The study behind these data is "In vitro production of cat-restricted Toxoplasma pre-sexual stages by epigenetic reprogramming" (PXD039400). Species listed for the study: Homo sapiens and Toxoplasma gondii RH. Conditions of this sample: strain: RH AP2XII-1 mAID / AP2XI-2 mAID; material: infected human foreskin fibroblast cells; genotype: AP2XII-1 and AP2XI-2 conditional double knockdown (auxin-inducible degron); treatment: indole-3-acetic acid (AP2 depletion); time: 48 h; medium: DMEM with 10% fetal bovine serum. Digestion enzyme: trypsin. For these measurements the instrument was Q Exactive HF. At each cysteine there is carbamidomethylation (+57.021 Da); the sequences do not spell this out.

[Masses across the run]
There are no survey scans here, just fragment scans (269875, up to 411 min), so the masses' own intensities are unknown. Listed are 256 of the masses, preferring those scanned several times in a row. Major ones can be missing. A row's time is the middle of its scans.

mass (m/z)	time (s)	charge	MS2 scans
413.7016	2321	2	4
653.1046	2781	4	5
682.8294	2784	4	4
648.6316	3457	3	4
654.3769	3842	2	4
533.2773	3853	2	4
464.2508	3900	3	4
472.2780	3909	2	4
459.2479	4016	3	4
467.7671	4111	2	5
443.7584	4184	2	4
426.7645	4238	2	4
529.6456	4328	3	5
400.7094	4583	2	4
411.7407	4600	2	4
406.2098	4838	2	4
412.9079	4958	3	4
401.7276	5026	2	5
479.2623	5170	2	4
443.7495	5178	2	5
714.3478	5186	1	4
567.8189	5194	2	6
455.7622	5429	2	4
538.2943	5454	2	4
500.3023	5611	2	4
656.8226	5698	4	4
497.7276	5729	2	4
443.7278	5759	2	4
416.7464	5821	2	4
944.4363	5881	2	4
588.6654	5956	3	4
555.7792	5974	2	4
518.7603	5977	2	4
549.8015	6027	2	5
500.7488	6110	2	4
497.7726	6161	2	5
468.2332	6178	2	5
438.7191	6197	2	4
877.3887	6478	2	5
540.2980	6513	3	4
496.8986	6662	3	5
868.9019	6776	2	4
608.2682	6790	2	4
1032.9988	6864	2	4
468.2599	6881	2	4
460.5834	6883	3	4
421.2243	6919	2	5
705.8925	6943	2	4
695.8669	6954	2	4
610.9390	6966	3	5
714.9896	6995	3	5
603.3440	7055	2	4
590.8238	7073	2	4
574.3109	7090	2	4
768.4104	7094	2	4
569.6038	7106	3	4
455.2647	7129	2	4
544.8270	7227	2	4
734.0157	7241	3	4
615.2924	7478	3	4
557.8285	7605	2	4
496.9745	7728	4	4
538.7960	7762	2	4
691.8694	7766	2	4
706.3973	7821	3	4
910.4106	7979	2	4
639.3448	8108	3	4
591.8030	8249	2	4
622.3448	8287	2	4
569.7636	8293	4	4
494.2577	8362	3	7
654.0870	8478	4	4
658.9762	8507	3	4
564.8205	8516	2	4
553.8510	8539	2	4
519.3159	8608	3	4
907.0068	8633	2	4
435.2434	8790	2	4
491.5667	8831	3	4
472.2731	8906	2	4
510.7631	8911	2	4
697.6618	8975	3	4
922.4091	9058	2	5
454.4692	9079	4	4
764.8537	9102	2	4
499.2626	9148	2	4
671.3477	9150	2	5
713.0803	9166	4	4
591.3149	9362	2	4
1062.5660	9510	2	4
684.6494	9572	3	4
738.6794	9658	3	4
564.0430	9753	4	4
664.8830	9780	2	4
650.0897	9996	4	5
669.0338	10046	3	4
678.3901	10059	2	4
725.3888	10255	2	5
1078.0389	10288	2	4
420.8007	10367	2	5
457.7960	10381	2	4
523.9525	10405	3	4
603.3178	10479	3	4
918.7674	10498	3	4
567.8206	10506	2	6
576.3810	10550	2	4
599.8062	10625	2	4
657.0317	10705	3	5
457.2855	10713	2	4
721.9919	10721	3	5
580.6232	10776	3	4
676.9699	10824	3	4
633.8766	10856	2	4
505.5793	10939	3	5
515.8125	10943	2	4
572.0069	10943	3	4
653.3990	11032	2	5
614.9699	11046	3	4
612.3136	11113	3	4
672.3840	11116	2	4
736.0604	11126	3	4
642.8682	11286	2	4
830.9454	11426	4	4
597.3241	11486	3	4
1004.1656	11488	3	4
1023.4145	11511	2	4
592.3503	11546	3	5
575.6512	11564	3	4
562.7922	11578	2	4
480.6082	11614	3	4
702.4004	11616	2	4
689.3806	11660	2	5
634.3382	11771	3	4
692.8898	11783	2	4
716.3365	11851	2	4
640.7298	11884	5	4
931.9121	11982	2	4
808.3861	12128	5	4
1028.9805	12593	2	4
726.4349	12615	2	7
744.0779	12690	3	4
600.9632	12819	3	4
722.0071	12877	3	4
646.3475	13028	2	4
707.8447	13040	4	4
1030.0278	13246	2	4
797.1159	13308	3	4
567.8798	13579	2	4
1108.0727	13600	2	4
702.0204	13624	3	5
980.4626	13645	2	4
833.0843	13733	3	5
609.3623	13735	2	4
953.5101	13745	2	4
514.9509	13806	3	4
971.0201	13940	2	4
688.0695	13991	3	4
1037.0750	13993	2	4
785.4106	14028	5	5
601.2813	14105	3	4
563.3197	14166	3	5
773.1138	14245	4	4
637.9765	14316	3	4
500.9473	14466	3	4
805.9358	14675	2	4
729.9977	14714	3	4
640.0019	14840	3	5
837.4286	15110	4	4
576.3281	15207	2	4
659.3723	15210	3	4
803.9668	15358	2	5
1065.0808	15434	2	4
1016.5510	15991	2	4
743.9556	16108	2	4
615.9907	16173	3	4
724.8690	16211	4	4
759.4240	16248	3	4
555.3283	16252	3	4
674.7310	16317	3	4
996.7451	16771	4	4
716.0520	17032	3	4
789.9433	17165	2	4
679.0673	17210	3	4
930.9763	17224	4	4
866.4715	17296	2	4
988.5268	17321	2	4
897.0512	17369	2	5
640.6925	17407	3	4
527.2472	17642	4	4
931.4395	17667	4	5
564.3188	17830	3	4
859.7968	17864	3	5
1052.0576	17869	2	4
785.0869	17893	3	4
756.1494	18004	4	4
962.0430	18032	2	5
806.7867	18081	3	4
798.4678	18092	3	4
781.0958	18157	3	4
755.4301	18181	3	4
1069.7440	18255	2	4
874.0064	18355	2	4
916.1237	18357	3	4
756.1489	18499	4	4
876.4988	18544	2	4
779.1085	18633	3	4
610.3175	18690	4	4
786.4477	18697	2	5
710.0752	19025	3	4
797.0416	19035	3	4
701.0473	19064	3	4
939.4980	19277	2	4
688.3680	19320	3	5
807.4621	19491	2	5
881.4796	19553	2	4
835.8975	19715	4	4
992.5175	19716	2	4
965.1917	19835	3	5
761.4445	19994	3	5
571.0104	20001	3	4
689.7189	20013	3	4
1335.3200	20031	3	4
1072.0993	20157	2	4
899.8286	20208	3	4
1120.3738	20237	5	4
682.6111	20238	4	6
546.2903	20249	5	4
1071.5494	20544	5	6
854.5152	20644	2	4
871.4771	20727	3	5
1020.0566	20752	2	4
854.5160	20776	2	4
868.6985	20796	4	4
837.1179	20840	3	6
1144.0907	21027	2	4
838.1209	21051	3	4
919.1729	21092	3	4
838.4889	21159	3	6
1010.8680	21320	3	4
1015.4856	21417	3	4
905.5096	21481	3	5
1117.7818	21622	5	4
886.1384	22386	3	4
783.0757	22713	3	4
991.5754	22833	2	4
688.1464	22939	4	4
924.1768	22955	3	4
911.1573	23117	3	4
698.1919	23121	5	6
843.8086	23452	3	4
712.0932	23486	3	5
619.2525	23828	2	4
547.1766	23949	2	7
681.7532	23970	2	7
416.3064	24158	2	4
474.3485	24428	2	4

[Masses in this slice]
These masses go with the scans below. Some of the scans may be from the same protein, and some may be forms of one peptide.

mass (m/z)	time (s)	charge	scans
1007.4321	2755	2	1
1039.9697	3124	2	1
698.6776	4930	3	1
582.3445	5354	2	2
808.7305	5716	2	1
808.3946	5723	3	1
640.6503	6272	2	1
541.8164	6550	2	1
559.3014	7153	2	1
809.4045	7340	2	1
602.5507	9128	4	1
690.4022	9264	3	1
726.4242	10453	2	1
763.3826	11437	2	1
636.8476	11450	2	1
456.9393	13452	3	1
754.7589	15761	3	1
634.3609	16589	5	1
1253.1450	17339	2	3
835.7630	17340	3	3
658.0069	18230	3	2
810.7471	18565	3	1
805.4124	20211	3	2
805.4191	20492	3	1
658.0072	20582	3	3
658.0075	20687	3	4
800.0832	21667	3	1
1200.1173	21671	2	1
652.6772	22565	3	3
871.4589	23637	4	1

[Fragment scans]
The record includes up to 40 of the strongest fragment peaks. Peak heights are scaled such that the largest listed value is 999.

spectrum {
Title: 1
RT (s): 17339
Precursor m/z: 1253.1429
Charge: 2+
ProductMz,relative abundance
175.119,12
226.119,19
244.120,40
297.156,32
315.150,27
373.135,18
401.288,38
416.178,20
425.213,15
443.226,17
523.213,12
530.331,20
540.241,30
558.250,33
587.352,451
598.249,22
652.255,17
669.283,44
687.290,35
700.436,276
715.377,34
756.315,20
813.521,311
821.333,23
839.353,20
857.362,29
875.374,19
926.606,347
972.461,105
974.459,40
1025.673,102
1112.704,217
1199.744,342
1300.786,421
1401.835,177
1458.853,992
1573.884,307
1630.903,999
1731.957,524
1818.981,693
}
Shortlist:
  AATAQDESTGDGTTSSVLLIGELLR (near certain)
From: Putative TCP-1 chaperonin (BN1205_009820, B9PVE9, Toxoplasma gondii)
Assignments: 175.119 is y1; 401.288 is y3; 530.331 is y4; 587.352 is y5; 700.436 is y6; 813.521 is y7; 926.606 is y8; 1025.673 is y9; 1112.704 is y10; 1199.744 is y11; 1300.786 is y12; 1401.835 is y13; 1458.853 is y14; 1573.884 is y15; 1630.903 is y16; 1731.957 is y17; 1818.981 is y18; 443.226 is b5; 558.250 is b6; 687.290 is b7; 875.374 is b9; 226.119 is b3-H2O; 297.156 is b4-H2O; 425.213 is b5-H2O; 540.241 is b6-H2O; 669.283 is b7-H2O; 756.315 is b8-H2O; 857.362 is b9-H2O; 373.135 is internal QDE; 416.178 is internal TAQD

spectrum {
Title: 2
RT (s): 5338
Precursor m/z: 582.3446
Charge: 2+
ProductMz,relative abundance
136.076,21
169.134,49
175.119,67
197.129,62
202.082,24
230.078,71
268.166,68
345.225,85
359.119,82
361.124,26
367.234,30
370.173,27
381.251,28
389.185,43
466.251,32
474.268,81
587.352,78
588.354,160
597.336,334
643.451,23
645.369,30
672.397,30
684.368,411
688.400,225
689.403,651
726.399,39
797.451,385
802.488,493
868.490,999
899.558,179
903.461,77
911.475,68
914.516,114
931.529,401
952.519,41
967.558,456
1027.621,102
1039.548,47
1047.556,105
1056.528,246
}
Shortlist:
  VPVALSPLPDR (near certain)
From: Putative TCP-1 chaperonin (BN1205_009820, B9PVE9, Toxoplasma gondii)
Assignments: 175.119 is y1; 597.336 is y5; 684.368 is y6; 797.451 is y7; 868.490 is y8; 967.558 is y9; 197.129 is b2; 367.234 is b4; 370.173 is y3-NH3; 169.134 is a2; 268.166 is internal PVA; 381.251 is internal PVAL

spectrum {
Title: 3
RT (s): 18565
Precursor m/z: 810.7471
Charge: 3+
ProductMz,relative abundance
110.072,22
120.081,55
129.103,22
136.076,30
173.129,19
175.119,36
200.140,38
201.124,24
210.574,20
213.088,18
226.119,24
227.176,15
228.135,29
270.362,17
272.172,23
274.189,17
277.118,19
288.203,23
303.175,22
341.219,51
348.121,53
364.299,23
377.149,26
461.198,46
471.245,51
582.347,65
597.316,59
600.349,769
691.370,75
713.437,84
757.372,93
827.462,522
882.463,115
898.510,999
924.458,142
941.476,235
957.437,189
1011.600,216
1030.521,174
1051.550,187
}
Shortlist:
  NLLM[Oxidation]DPQIAEM[Oxidation]MLANIPSLQR (toss-up)
  NLLM[Oxidation]DPQIAEMM[Oxidation]LANIPSLQR (toss-up)
These differ only in where the modification sits.
From: 6-phosphogluconate dehydrogenase, decarboxylating (BN1205_069740, B9Q3G7, Toxoplasma gondii)
Assignments for the first candidate: 175.119 is y1; 303.175 is y2; 600.349 is y5; 713.437 is y6; 827.462 is y7; 898.510 is y8; 1011.600 is y9; 228.135 is b2; 341.219 is b3; 941.476 is b8; 582.347 is y5-H2O; 924.458 is b8-NH3; 200.140 is a2; 173.129 is internal SL-CO; 201.124 is internal SL; 213.088 is internal DP; 226.119 is internal PQ; 227.176 is internal LL; 348.121 is internal AEM[Oxidation]

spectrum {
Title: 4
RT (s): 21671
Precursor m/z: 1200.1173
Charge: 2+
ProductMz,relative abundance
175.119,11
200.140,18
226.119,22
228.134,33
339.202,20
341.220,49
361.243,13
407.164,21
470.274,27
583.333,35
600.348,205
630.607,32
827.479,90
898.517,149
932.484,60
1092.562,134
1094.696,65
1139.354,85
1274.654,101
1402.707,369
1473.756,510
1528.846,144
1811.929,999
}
Shortlist:
  NLLMDPQIAEMMLANIPSLQR selected as M+1 (very likely)
From: 6-phosphogluconate dehydrogenase, decarboxylating (BN1205_069740, B9Q3G7, Toxoplasma gondii)
Assignments: 175.119 is y1; 600.348 is y5; 827.479 is y7; 898.517 is y8; 1402.707 is y12; 1473.756 is y13; 1811.929 is y16; 228.134 is b2; 341.220 is b3; 200.140 is a2; 226.119 is internal PQ; 339.202 is internal PQI

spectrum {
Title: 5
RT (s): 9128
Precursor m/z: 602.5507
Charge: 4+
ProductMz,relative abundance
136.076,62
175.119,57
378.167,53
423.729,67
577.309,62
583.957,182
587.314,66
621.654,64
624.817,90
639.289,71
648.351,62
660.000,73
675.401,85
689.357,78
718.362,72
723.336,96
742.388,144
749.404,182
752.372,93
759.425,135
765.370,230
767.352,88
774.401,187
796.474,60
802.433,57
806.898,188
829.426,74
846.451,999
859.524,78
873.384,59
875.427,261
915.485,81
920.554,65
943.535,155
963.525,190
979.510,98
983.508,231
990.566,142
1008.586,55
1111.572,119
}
Shortlist:
  DGCVLLHEMQIQHPTASMIAR (near certain)
From: Putative TCP-1 chaperonin (BN1205_009820, B9PVE9, Toxoplasma gondii)
Assignments: 175.119 is y1; 577.309 is y5; 648.351 is y6; 749.404 is y7; 846.451 is y8; 423.729 is y8++; 983.508 is y9; 1111.572 is y10; 742.388 is y13++; 806.898 is y14++; 875.427 is y15++; 583.957 is y15+++; 621.654 is y16+++; 829.426 is y8-NH3; 979.510 is y17-H2O++

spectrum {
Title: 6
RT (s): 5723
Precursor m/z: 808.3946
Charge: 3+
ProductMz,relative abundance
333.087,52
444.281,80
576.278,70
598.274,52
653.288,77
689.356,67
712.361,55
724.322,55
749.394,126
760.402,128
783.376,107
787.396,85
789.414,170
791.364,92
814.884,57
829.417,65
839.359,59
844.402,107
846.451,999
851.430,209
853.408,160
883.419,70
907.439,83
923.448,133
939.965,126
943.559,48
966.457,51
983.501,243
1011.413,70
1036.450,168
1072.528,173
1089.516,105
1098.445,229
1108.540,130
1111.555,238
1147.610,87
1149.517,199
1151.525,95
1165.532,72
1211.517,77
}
Compared with scan 5, this peptide measures about 15.99 Da heavier. The peaks in common include scan 5's y7, y8, y9 and y10. Shifted by that mass, divided by the ion's charge: scan 5's y14++ to 814.884, y15++ to 883.419.
Shortlist:
  DGCVLLHEM[Oxidation]QIQHPTASMIAR (very likely)
From: Putative TCP-1 chaperonin (BN1205_009820, B9PVE9, Toxoplasma gondii)
Assignments: 749.394 is y7; 846.451 is y8; 983.501 is y9; 1111.555 is y10; 814.884 is y14++; 883.419 is y15++; 939.965 is y16++; 333.087 is b3; 1089.516 is b19++; 829.417 is y8-NH3

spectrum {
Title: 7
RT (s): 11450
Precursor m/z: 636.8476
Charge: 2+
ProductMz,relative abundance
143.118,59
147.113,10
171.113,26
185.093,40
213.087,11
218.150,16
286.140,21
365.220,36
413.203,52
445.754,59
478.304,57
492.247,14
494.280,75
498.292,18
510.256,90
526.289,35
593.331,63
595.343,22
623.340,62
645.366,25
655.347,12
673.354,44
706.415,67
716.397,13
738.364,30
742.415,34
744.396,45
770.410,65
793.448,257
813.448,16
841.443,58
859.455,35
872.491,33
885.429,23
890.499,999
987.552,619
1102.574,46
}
Shortlist:
  GIDPPSLDLFAK (near certain)
From: Putative TCP-1 chaperonin (BN1205_009820, B9PVE9, Toxoplasma gondii)
Assignments: 147.113 is y1; 218.150 is y2; 365.220 is y3; 478.304 is y4; 593.331 is y5; 706.415 is y6; 793.448 is y7; 890.499 is y8; 445.754 is y8++; 987.552 is y9; 494.280 is y9++; 1102.574 is y10; 171.113 is b2; 286.140 is b3; 872.491 is y8-H2O; 143.118 is a2; 185.093 is internal PS; 213.087 is internal DP; 413.203 is internal PSLD; 510.256 is internal PPSLD; 526.289 is internal PSLDL; 623.340 is internal PPSLDL; 673.354 is internal PSLDLF

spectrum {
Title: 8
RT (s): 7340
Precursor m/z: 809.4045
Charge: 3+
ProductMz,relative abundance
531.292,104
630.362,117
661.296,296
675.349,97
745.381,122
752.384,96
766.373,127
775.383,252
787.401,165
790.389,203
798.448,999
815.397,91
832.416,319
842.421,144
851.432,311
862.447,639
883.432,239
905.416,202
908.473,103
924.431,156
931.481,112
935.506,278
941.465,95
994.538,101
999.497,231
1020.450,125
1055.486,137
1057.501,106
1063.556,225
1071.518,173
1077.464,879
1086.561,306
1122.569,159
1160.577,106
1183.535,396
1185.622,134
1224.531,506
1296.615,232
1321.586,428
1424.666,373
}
Shortlist:
  DGCVLLHEMQIQHPTASM[Oxidation]IAR selected as M+3 (very likely)
From: Putative TCP-1 chaperonin (BN1205_009820, B9PVE9, Toxoplasma gondii)
Assignments: 862.447 is y8; 999.497 is y9; 883.432 is y15++; 924.431 is b8; 1055.486 is b9; 1183.535 is b10; 1296.615 is b11; 1424.666 is b12; 798.448 is y8-CH4SO; 935.506 is y9-CH4SO; 851.432 is y15-CH4SO++

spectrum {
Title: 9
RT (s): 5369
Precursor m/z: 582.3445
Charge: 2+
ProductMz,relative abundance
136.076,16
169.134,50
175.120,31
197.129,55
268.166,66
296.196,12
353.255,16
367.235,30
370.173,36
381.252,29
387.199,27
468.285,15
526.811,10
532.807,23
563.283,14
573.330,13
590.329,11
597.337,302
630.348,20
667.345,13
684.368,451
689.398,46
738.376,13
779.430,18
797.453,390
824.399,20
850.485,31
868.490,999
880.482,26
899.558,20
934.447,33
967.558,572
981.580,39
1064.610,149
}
Same precursor as scan 2. Shared peaks include scan 2's b2, b4, y1, y5, y6, y7, y8 and y9.
Shortlist:
  VPVALSPLPDR (near certain)
From: Putative TCP-1 chaperonin (BN1205_009820, B9PVE9, Toxoplasma gondii)
Assignments: 175.120 is y1; 387.199 is y3; 597.337 is y5; 684.368 is y6; 797.453 is y7; 868.490 is y8; 967.558 is y9; 1064.610 is y10; 532.807 is y10++; 197.129 is b2; 296.196 is b3; 367.235 is b4; 370.173 is y3-NH3; 667.345 is y6-NH3; 850.485 is y8-H2O; 169.134 is a2; 268.166 is internal PVA; 381.252 is internal PVAL; 468.285 is internal PVALS

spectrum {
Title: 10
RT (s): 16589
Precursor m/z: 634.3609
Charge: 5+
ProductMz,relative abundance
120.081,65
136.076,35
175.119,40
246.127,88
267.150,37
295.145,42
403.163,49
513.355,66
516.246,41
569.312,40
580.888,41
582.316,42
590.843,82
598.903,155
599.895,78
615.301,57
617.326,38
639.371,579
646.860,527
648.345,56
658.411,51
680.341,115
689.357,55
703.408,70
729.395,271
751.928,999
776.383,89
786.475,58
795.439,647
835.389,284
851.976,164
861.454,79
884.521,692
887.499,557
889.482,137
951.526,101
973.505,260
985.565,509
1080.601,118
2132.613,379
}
Shortlist:
  CLEVLDQLKVPVALSPLPDRELLHSVAR (very likely)
From: Putative TCP-1 chaperonin (BN1205_009820, B9PVE9, Toxoplasma gondii)
Assignments: 175.119 is y1; 569.312 is y5; 646.860 is y11++; 703.408 is y12++; 751.928 is y13++; 795.439 is y14++; 851.976 is y15++; 887.499 is y16++; 985.565 is y18++; 403.163 is b3; 648.345 is b11++; 246.127 is a2

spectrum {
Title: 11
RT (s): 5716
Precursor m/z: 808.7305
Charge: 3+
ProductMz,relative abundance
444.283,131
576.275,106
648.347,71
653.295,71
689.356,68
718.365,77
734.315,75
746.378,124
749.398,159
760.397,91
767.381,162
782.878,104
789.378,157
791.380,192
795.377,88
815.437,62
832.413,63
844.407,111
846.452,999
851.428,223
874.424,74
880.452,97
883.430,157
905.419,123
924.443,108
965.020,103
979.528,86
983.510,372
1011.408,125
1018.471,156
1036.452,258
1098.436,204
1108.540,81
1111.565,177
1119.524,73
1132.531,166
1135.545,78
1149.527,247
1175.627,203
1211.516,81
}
Shortlist:
  DGCVLLHEM[Oxidation]QIQHPTASMIAR selected as M+1 (very likely)
From: Putative TCP-1 chaperonin (BN1205_009820, B9PVE9, Toxoplasma gondii)
Assignments: 648.347 is y6; 749.398 is y7; 846.452 is y8; 983.510 is y9; 1111.565 is y10; 883.430 is y15++; 795.377 is b7; 924.443 is b8; 789.378 is b13++; 851.428 is y15-CH4SO++; 874.424 is y15-H2O++

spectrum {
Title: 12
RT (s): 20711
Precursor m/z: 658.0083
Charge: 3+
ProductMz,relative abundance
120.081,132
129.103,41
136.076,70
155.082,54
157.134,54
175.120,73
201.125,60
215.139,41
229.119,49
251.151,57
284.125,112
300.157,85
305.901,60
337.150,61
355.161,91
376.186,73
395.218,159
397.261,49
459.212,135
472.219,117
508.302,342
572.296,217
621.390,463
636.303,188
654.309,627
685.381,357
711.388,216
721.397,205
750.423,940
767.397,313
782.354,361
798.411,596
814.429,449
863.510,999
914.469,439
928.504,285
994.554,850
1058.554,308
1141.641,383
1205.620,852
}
Shortlist:
  PGEAALDLFMIEILHM[Oxidation]R (near certain)
From: Putative TCP-1 chaperonin (BN1205_009820, B9PVE9, Toxoplasma gondii)
Assignments: 175.120 is y1; 459.212 is y3; 572.296 is y4; 685.381 is y5; 814.429 is y6; 1058.554 is y8; 1205.620 is y9; 155.082 is b2; 284.125 is b3; 355.161 is b4; 654.309 is b7; 767.397 is b8; 914.469 is b9; 395.218 is y3-CH4SO; 508.302 is y4-CH4SO; 750.423 is y6-CH4SO; 863.510 is y7-CH4SO; 994.554 is y8-CH4SO; 337.150 is b4-H2O; 636.303 is b7-H2O; 201.125 is internal LD-CO; 229.119 is internal LD; 251.151 is internal LH; 300.157 is internal ALD; 376.186 is internal DLF; 120.081 is immonium F

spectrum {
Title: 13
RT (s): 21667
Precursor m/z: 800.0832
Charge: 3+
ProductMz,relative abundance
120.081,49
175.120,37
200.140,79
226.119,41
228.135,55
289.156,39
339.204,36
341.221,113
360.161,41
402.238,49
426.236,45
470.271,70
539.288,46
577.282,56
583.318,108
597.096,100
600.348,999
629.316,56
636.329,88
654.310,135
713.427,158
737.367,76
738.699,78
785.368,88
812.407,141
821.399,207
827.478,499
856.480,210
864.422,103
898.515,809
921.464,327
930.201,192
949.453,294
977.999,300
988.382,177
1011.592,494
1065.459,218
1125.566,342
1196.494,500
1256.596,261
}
Shortlist:
  NLLMDPQIAEMMLANIPSLQR (near certain)
From: 6-phosphogluconate dehydrogenase, decarboxylating (BN1205_069740, B9Q3G7, Toxoplasma gondii)
Assignments: 175.120 is y1; 600.348 is y5; 713.427 is y6; 827.478 is y7; 898.515 is y8; 1011.592 is y9; 228.135 is b2; 341.221 is b3; 812.407 is b7; 1125.566 is b10; 1256.596 is b11; 583.318 is y5-NH3; 200.140 is a2; 226.119 is internal PQ; 339.204 is internal PQI; 360.161 is internal LMD; 426.236 is internal PSLQ; 539.288 is internal PQIAE

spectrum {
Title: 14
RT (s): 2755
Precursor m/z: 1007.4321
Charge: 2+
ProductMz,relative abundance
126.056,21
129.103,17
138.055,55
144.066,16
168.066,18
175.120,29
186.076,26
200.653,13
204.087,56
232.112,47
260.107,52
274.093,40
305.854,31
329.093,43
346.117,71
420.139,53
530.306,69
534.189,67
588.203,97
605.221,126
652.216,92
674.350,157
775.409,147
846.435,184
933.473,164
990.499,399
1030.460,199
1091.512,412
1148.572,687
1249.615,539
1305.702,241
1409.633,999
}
Shortlist:
  CVCNACTGTGSATGSGGIQR (near certain)
From: DnaJ C terminal region domain-containing protein (TGRH88_022880, A0A7J6KGS0, Toxoplasma gondii)
Assignments: 175.120 is y1; 530.306 is y5; 674.350 is y7; 775.409 is y8; 846.435 is y9; 933.473 is y10; 990.499 is y11; 1148.572 is y13; 1249.615 is y14; 1409.633 is y15; 260.107 is b2; 420.139 is b3; 534.189 is b4; 605.221 is b5; 232.112 is a2; 346.117 is internal CNA

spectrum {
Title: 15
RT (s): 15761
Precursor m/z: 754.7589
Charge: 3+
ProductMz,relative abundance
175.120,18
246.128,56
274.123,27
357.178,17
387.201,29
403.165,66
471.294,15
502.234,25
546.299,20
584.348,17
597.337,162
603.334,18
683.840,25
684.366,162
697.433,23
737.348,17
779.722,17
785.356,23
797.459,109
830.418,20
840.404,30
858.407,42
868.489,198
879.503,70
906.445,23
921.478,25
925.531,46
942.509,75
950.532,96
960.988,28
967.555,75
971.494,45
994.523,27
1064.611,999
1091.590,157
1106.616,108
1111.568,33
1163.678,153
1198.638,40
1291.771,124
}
Against scan 2, this peptide measures about 1098.58 Da heavier. The peaks in common include scan 2's y1, y5, y6, y7, y8 and y9.
Shortlist:
  CLEVLDQLKVPVALSPLPDR (near certain)
From: Putative TCP-1 chaperonin (BN1205_009820, B9PVE9, Toxoplasma gondii)
Assignments: 175.120 is y1; 387.201 is y3; 597.337 is y5; 684.366 is y6; 797.459 is y7; 868.489 is y8; 967.555 is y9; 1064.611 is y10; 1163.678 is y11; 1291.771 is y12; 274.123 is b2; 403.165 is b3; 502.234 is b4; 858.407 is b7; 971.494 is b8; 1198.638 is b10; 950.532 is y9-NH3; 840.404 is b7-H2O; 246.128 is a2; 357.178 is internal LDQ

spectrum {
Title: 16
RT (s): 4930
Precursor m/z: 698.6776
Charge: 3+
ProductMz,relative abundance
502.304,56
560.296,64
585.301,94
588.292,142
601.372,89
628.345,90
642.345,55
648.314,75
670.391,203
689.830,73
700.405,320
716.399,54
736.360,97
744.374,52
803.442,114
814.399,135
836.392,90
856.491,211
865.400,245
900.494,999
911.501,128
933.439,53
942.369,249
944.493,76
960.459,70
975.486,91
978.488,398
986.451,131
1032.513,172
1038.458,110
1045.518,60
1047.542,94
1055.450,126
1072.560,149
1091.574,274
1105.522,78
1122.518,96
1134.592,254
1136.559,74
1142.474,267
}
Shortlist:
  RAVCTPEN[Deamidated]GCTFVVLNQK (very likely)
From: Putative TCP-1 chaperonin (BN1205_009820, B9PVE9, Toxoplasma gondii)
Assignments: 502.304 is y4; 601.372 is y5; 588.292 is b5; 814.399 is b7; 986.451 is b9; 1091.574 is y9-NH3; 960.459 is y17-H2O++

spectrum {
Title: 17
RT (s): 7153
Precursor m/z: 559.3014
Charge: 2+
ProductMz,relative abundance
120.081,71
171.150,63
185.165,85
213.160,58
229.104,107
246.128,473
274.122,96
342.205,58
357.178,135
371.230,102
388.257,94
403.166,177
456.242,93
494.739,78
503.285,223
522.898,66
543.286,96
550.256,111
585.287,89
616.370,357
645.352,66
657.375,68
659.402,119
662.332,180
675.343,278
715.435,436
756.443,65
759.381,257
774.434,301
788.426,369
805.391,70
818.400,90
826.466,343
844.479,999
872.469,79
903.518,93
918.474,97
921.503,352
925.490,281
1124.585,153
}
Shortlist:
  CLEVLDQLK (near certain)
From: Putative TCP-1 chaperonin (BN1205_009820, B9PVE9, Toxoplasma gondii)
Assignments: 388.257 is y3; 503.285 is y4; 616.370 is y5; 715.435 is y6; 844.479 is y7; 274.122 is b2; 403.166 is b3; 371.230 is y3-NH3; 826.466 is y7-H2O; 246.128 is a2; 185.165 is internal VL-CO; 213.160 is internal VL; 342.205 is internal LEV; 357.178 is internal LDQ

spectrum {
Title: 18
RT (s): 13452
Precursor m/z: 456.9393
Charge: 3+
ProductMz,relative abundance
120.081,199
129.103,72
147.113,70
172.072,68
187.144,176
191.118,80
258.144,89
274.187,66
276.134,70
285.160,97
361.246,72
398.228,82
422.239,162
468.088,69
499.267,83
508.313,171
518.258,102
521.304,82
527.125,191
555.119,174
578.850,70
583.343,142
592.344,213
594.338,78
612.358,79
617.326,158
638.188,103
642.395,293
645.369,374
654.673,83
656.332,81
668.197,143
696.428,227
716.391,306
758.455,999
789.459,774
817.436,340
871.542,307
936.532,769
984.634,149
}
Shortlist:
  GGVGNLILHFTLK (near certain)
From: DnaJ C terminal region domain-containing protein (TGRH88_022880, A0A7J6KGS0, Toxoplasma gondii)
Assignments: 147.113 is y1; 361.246 is y3; 508.313 is y4; 645.369 is y5; 758.455 is y6; 871.542 is y7; 984.634 is y8; 129.103 is y1-H2O; 422.239 is b9-H2O++; 499.267 is internal LHFT; 120.081 is immonium F

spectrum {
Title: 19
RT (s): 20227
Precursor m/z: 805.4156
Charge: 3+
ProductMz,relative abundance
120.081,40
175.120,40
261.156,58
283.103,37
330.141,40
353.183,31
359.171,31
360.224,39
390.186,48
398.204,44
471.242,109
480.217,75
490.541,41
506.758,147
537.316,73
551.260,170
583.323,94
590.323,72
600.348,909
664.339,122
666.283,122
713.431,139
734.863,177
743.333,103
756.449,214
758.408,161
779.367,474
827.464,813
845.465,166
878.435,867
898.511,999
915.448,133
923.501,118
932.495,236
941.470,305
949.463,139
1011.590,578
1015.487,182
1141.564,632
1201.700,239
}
Against scan 13, this peptide measures about 16.00 Da heavier. Shared peaks include scan 13's y1, y5, y6, y7, y8 and y9. Moved by the same mass: scan 13's b10 to 1141.564.
Shortlist:
  NLLM[Oxidation]DPQIAEMMLANIPSLQR (very likely)
From: 6-phosphogluconate dehydrogenase, decarboxylating (BN1205_069740, B9Q3G7, Toxoplasma gondii)
Assignments: 175.120 is y1; 600.348 is y5; 713.431 is y6; 827.464 is y7; 898.511 is y8; 1011.590 is y9; 941.470 is b8; 1141.564 is b10; 583.323 is y5-NH3

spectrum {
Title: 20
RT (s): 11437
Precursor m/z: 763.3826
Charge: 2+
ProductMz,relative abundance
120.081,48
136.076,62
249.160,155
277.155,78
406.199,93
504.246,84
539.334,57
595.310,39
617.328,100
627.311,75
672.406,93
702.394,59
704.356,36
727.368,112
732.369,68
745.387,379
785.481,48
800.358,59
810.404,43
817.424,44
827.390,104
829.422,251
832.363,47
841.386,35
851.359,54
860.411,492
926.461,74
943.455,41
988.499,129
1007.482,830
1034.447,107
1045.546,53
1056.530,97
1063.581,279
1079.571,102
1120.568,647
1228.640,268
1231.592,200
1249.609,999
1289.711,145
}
Shortlist:
  YIELFDQIEEAR (near certain)
From: DnaJ C terminal region domain-containing protein (TGRH88_022880, A0A7J6KGS0, Toxoplasma gondii)
Assignments: 504.246 is y4; 617.328 is y5; 745.387 is y6; 860.411 is y7; 1007.482 is y8; 1120.568 is y9; 1249.609 is y10; 277.155 is b2; 406.199 is b3; 1231.592 is y10-H2O; 249.160 is a2; 120.081 is immonium F; 136.076 is immonium Y

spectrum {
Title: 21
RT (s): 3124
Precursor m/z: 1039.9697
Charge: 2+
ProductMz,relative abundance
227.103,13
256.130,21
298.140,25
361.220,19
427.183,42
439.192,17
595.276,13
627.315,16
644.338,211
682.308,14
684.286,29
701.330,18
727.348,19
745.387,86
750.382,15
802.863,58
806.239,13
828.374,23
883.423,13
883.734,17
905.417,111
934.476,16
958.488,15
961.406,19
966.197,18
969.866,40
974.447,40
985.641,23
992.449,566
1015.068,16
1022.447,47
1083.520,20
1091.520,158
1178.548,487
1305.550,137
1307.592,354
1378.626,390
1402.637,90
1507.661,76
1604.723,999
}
Shortlist:
  SSVSNPEAESVSCTPGESVR (near certain)
From: DnaJ C terminal region domain-containing protein (TGRH88_022880, A0A7J6KGS0, Toxoplasma gondii)
Assignments: 361.220 is y3; 644.338 is y6; 745.387 is y7; 905.417 is y8; 992.449 is y9; 1091.520 is y10; 1178.548 is y11; 1307.592 is y12; 1378.626 is y13; 1507.661 is y14; 1604.723 is y15; 802.863 is y15++; 627.315 is y6-NH3; 256.130 is b3-H2O; 684.286 is b7-NH3; 227.103 is internal PE; 298.140 is internal PEA; 427.183 is internal PEAE

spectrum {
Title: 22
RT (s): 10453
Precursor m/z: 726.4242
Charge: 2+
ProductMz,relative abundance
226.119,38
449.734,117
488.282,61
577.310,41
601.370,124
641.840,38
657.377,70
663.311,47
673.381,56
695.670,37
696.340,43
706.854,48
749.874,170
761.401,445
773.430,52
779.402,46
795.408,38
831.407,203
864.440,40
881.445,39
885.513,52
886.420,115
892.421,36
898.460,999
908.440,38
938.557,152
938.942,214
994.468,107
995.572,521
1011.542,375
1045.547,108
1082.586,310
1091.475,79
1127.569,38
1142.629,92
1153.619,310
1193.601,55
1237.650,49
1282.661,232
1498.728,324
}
Shortlist:
  VPLFPQLPASVQR (very likely)
From: Putative transmembrane protein (BN1205_075600, B6KBB6, Toxoplasma gondii)
Assignments: 657.377 is y6; 995.572 is y9; 1142.629 is y10
Looks chimeric with: APQSQYSEEAAIHCLEALR/3 at m/z 725.02, with 488.282 is y4; 601.370 is y5; 761.401 is y6; 898.460 is y7; 1011.542 is y8; 1153.619 is y10; 1282.661 is y11; 1498.728 is y13

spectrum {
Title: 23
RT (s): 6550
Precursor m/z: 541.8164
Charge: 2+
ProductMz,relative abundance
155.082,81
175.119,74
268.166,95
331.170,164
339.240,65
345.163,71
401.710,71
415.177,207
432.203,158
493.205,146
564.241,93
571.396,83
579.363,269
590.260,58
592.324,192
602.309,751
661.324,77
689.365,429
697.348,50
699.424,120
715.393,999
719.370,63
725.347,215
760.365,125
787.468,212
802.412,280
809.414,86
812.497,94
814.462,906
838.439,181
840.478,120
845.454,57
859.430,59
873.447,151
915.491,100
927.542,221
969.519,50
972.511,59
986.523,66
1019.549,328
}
Shortlist:
  GPIVLGIPCR selected as M+1 (near certain)
From: DnaJ C terminal region domain-containing protein (TGRH88_022880, A0A7J6KGS0, Toxoplasma gondii)
Assignments: 175.119 is y1; 432.203 is y3; 602.309 is y5; 715.393 is y6; 814.462 is y7; 927.542 is y8; 155.082 is b2; 268.166 is b3; 415.177 is y3-NH3

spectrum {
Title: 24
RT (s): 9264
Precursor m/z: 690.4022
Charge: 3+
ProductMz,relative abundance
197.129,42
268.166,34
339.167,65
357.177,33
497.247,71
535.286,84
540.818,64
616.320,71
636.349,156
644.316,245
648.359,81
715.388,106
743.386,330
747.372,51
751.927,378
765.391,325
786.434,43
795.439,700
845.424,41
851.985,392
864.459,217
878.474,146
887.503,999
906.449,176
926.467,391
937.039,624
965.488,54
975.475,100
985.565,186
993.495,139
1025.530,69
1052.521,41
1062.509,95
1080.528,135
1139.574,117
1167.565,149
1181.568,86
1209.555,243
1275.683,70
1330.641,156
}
Compared with scan 10, this peptide measures about 1098.58 Da lighter. Recurring here: that scan's y13++, y14++, y15++, y16++ and y18++.
Shortlist:
  VPVALSPLPDRELLHSVAR (very likely)
From: Putative TCP-1 chaperonin (BN1205_009820, B9PVE9, Toxoplasma gondii)
Assignments: 540.818 is y9++; 751.927 is y13++; 795.439 is y14++; 851.985 is y15++; 887.503 is y16++; 937.039 is y17++; 985.565 is y18++; 197.129 is b2; 1275.683 is y11-NH3; 786.434 is y14-H2O++; 268.166 is internal PVA

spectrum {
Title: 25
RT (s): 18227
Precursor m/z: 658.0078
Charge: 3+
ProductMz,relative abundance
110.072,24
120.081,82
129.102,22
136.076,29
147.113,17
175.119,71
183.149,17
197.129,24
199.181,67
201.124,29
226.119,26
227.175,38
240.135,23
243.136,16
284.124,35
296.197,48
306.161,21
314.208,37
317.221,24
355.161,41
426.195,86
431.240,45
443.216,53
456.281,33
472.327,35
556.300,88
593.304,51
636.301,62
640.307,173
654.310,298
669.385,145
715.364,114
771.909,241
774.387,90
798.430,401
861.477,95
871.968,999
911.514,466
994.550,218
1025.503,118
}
Same precursor as scan 12, but 41 min earlier. A modification may sit on another residue here, which would move the fragments between the two sites. Shared peaks include scan 12's b3, b4, b7 and y1.
Shortlist:
  PGEAALDLFM[Oxidation]IEILHMR (near certain)
From: Putative TCP-1 chaperonin (BN1205_009820, B9PVE9, Toxoplasma gondii)
Assignments: 175.119 is y1; 306.161 is y2; 443.216 is y3; 556.300 is y4; 669.385 is y5; 798.430 is y6; 911.514 is y7; 284.124 is b3; 355.161 is b4; 426.195 is b5; 654.310 is b7; 994.550 is y8-CH4SO; 636.301 is b7-H2O; 199.181 is internal IL-CO; 227.175 is internal IL; 243.136 is internal IE; 110.072 is immonium H; 120.081 is immonium F

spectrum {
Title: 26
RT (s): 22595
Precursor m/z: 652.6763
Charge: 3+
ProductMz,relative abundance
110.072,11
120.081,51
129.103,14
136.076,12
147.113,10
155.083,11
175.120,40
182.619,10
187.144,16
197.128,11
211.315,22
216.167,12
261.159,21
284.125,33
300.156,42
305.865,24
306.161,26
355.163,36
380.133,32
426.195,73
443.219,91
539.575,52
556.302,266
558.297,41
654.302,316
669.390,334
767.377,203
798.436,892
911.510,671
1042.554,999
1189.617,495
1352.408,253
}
Against scan 25, the neutral mass is about 15.99 Da lighter. The peaks in common include scan 25's b7, y1, y2, y3, y4, y5, y6 and y7.
Shortlist:
  PGEAALDLFMIEILHMR (near certain)
From: Putative TCP-1 chaperonin (BN1205_009820, B9PVE9, Toxoplasma gondii)
Assignments: 175.120 is y1; 306.161 is y2; 443.219 is y3; 556.302 is y4; 669.390 is y5; 798.436 is y6; 911.510 is y7; 1042.554 is y8; 1189.617 is y9; 155.083 is b2; 284.125 is b3; 355.163 is b4; 426.195 is b5; 654.302 is b7; 261.159 is internal LF; 300.156 is internal ALD; 110.072 is immonium H; 120.081 is immonium F

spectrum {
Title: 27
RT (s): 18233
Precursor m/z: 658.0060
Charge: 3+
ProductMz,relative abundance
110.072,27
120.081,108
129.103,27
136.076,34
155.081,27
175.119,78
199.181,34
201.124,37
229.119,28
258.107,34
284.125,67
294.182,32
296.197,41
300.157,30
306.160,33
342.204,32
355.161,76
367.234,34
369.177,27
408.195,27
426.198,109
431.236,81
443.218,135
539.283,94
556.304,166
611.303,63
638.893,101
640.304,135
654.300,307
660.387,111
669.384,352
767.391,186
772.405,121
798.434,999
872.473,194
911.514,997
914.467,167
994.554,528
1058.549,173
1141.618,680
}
The same precursor as scan 25 and at about the same time. Shared peaks include scan 25's b5, y1, y2, y3, y4, y5, y6 and y7.
Shortlist:
  PGEAALDLFM[Oxidation]IEILHMR (near certain)
From: Putative TCP-1 chaperonin (BN1205_009820, B9PVE9, Toxoplasma gondii)
Assignments: 175.119 is y1; 306.160 is y2; 443.218 is y3; 556.304 is y4; 669.384 is y5; 798.434 is y6; 911.514 is y7; 1058.549 is y8; 155.081 is b2; 284.125 is b3; 355.161 is b4; 426.198 is b5; 539.283 is b6; 767.391 is b8; 914.467 is b9; 994.554 is y8-CH4SO; 1141.618 is y9-CH4SO; 201.124 is internal LD-CO; 229.119 is internal LD; 258.107 is internal GEA; 300.157 is internal ALD; 342.204 is internal LDL; 408.195 is internal LFM[Oxidation]; 110.072 is immonium H; 120.081 is immonium F

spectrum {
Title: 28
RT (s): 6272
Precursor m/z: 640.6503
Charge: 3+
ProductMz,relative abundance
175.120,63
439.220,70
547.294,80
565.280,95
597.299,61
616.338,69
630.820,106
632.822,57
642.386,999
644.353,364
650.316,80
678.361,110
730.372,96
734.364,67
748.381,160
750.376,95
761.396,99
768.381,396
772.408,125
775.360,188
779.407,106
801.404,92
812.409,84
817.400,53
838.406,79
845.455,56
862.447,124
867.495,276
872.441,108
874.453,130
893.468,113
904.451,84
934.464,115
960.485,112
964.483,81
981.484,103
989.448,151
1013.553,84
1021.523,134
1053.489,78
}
Shortlist:
  KCYILTCNVSLEYEK (near certain)
From: Putative TCP-1 chaperonin (BN1205_009820, B9PVE9, Toxoplasma gondii)
Assignments: 439.220 is y3; 768.381 is y6; 981.484 is y8; 565.280 is b4; 678.361 is b5; 779.407 is b6; 1053.489 is b8; 750.376 is y6-H2O; 761.396 is b6-H2O

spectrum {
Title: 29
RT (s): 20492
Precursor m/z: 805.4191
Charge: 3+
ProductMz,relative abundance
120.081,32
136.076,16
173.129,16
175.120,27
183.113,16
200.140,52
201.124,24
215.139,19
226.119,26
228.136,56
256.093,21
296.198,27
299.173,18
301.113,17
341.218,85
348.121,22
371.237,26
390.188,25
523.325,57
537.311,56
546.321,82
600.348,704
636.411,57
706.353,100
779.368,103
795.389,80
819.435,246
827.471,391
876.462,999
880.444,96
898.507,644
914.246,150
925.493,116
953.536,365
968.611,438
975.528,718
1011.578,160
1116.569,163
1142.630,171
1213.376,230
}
The same precursor as scan 19, but 4 min later. A modification may sit on another residue here, which would move the fragments between the two sites. Shared peaks include that scan's y1, y5, y7, y8 and y9.
Shortlist:
  NLLMDPQIAEM[Oxidation]MLANIPSLQR (likely)
  NLLM[Oxidation]DPQIAEMMLANIPSLQR (long shot)
These differ only in where the modification sits.
From: 6-phosphogluconate dehydrogenase, decarboxylating (BN1205_069740, B9Q3G7, Toxoplasma gondii)
Assignments for the first candidate: 175.120 is y1; 600.348 is y5; 827.471 is y7; 898.507 is y8; 1011.578 is y9; 1142.630 is y10; 228.136 is b2; 341.218 is b3; 925.493 is b8; 200.140 is a2; 299.173 is internal LAN; 348.121 is internal AEM[Oxidation]

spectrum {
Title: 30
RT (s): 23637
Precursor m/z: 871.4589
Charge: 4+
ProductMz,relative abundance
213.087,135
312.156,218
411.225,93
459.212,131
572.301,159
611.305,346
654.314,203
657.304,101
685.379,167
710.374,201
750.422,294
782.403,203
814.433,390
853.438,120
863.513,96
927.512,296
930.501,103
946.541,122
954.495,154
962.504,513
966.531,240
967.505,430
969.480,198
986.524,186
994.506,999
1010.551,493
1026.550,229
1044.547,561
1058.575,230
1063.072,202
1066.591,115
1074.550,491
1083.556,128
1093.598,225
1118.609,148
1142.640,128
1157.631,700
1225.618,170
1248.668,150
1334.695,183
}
Compared with scan 12, the neutral mass is about 1510.80 Da heavier. Recurring here: scan 12's y3, y4, y5 and y6.
Shortlist:
  LTPDVVEAVCVIAKPGEAALDLFM[Oxidation]IEILHM[Oxidation]R (very likely)
From: Putative TCP-1 chaperonin (BN1205_009820, B9PVE9, Toxoplasma gondii)
Assignments: 459.212 is y3; 572.301 is y4; 685.379 is y5; 814.433 is y6; 927.512 is y7; 1074.550 is y8; 611.305 is y9++; 1334.695 is y10; 994.506 is y17++; 986.524 is y26+++; 863.513 is y7-CH4SO; 1010.551 is y8-CH4SO; 962.504 is y17-CH4SO++; 312.156 is internal PDV; 411.225 is internal PDVV

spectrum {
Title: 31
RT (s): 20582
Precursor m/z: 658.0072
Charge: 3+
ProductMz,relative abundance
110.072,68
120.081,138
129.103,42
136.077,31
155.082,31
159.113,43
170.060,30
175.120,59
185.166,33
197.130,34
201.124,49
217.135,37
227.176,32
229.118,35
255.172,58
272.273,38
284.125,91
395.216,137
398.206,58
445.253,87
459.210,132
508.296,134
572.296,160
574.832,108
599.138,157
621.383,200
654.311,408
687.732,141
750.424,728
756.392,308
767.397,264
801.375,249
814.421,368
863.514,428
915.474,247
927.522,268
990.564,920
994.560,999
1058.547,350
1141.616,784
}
Same precursor as scan 25, but 39 min later. A modification may sit on another residue here, which would move the fragments between the two sites. The peaks in common include that scan's b3, b7 and y1.
Shortlist:
  PGEAALDLFMIEILHM[Oxidation]R (near certain)
From: Putative TCP-1 chaperonin (BN1205_009820, B9PVE9, Toxoplasma gondii)
Assignments: 175.120 is y1; 459.210 is y3; 572.296 is y4; 814.421 is y6; 927.522 is y7; 1058.547 is y8; 155.082 is b2; 284.125 is b3; 654.311 is b7; 767.397 is b8; 395.216 is y3-CH4SO; 621.383 is y5-CH4SO; 750.424 is y6-CH4SO; 863.514 is y7-CH4SO; 1141.616 is y9-CH4SO; 110.072 is immonium H; 120.081 is immonium F

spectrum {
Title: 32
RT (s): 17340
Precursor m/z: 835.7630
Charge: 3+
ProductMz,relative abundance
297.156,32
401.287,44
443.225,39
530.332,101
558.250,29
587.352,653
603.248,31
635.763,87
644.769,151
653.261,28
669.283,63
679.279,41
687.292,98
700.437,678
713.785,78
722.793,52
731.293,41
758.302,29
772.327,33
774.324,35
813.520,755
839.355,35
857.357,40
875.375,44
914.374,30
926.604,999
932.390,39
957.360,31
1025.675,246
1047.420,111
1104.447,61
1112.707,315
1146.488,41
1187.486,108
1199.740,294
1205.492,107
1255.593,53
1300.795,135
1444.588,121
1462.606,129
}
Same neutral mass as scan 1, at another charge and at about the same time. The peaks in common include that scan's y5, y6, y7, y8, y9, y10, y11 and y12.
Shortlist:
  AATAQDESTGDGTTSSVLLIGELLR (near certain)
From: Putative TCP-1 chaperonin (BN1205_009820, B9PVE9, Toxoplasma gondii)
Assignments: 401.287 is y3; 530.332 is y4; 587.352 is y5; 700.437 is y6; 813.520 is y7; 926.604 is y8; 1025.675 is y9; 1112.707 is y10; 1199.740 is y11; 1300.795 is y12; 443.225 is b5; 558.250 is b6; 687.292 is b7; 774.324 is b8; 875.375 is b9; 932.390 is b10; 1047.420 is b11; 1104.447 is b12; 1205.492 is b13; 297.156 is b4-H2O; 669.283 is b7-H2O; 857.357 is b9-H2O; 1187.486 is b13-H2O; 1462.606 is b16-H2O

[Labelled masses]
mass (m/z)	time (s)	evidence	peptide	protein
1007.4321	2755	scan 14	CVCNACTGTGSATGSGGIQR	DnaJ C terminal region domain-containing protein (A0A7J6KGS0)
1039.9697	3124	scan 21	SSVSNPEAESVSCTPGESVR	DnaJ C terminal region domain-containing protein (A0A7J6KGS0)
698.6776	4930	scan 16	RAVCTPEN[Deamidated]GCTFVVLNQK	Putative TCP-1 chaperonin (B9PVE9)
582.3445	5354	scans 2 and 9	VPVALSPLPDR	Putative TCP-1 chaperonin (B9PVE9)
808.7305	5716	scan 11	DGCVLLHEM[Oxidation]QIQHPTASMIAR selected as M+1	Putative TCP-1 chaperonin (B9PVE9)
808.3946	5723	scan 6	DGCVLLHEM[Oxidation]QIQHPTASMIAR	Putative TCP-1 chaperonin (B9PVE9)
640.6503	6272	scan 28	KCYILTCNVSLEYEK	Putative TCP-1 chaperonin (B9PVE9)
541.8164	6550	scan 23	GPIVLGIPCR selected as M+1	DnaJ C terminal region domain-containing protein (A0A7J6KGS0)
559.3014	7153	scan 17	CLEVLDQLK	Putative TCP-1 chaperonin (B9PVE9)
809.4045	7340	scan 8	DGCVLLHEMQIQHPTASM[Oxidation]IAR selected as M+3	Putative TCP-1 chaperonin (B9PVE9)
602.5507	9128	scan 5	DGCVLLHEMQIQHPTASMIAR	Putative TCP-1 chaperonin (B9PVE9)
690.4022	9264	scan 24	VPVALSPLPDRELLHSVAR	Putative TCP-1 chaperonin (B9PVE9)
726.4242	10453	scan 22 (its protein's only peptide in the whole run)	VPLFPQLPASVQR	Putative transmembrane protein (B6KBB6) (rests on one peptide)
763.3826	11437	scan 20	YIELFDQIEEAR	DnaJ C terminal region domain-containing protein (A0A7J6KGS0)
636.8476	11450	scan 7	GIDPPSLDLFAK	Putative TCP-1 chaperonin (B9PVE9)
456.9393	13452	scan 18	GGVGNLILHFTLK	DnaJ C terminal region domain-containing protein (A0A7J6KGS0)
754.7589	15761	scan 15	CLEVLDQLKVPVALSPLPDR	Putative TCP-1 chaperonin (B9PVE9)
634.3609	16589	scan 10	CLEVLDQLKVPVALSPLPDRELLHSVAR	Putative TCP-1 chaperonin (B9PVE9)
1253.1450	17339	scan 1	AATAQDESTGDGTTSSVLLIGELLR	Putative TCP-1 chaperonin (B9PVE9)
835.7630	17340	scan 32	AATAQDESTGDGTTSSVLLIGELLR	Putative TCP-1 chaperonin (B9PVE9)
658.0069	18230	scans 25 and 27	PGEAALDLFM[Oxidation]IEILHMR	Putative TCP-1 chaperonin (B9PVE9)
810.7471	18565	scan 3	NLLM[Oxidation]DPQIAEM[Oxidation]MLANIPSLQR (site uncertain)	6-phosphogluconate dehydrogenase, decarboxylating (B9Q3G7)
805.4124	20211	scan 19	NLLM[Oxidation]DPQIAEMMLANIPSLQR	6-phosphogluconate dehydrogenase, decarboxylating (B9Q3G7)
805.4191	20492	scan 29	NLLMDPQIAEM[Oxidation]MLANIPSLQR (site uncertain)	6-phosphogluconate dehydrogenase, decarboxylating (B9Q3G7)
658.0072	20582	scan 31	PGEAALDLFMIEILHM[Oxidation]R	Putative TCP-1 chaperonin (B9PVE9)
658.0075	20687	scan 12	PGEAALDLFMIEILHM[Oxidation]R	Putative TCP-1 chaperonin (B9PVE9)
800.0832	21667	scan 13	NLLMDPQIAEMMLANIPSLQR	6-phosphogluconate dehydrogenase, decarboxylating (B9Q3G7)
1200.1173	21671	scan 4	NLLMDPQIAEMMLANIPSLQR selected as M+1	6-phosphogluconate dehydrogenase, decarboxylating (B9Q3G7)
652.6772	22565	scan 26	PGEAALDLFMIEILHMR	Putative TCP-1 chaperonin (B9PVE9)
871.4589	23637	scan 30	LTPDVVEAVCVIAKPGEAALDLFM[Oxidation]IEILHM[Oxidation]R	Putative TCP-1 chaperonin (B9PVE9)

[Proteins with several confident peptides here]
- Scans 1, 2, 5, 6, 7, 8, 9, 10, 11, 12, 15, 16, 17, 24, 25, 26, 27, 28, 30, 31 and 32: 12 peptides of Putative TCP-1 chaperonin (BN1205_009820, B9PVE9, Toxoplasma gondii). These scans cover residues 57-102, 128-155, 170-200, 230-244 and 282-311 of its 537 residues.
- Scans 14, 18, 20, 21 and 23: 5 peptides of DnaJ C terminal region domain-containing protein (TGRH88_022880, A0A7J6KGS0, Toxoplasma gondii). These scans cover residues 1140-1159, 1174-1183, 1316-1328, 1340-1351 and 1448-1467 of its 1519 residues.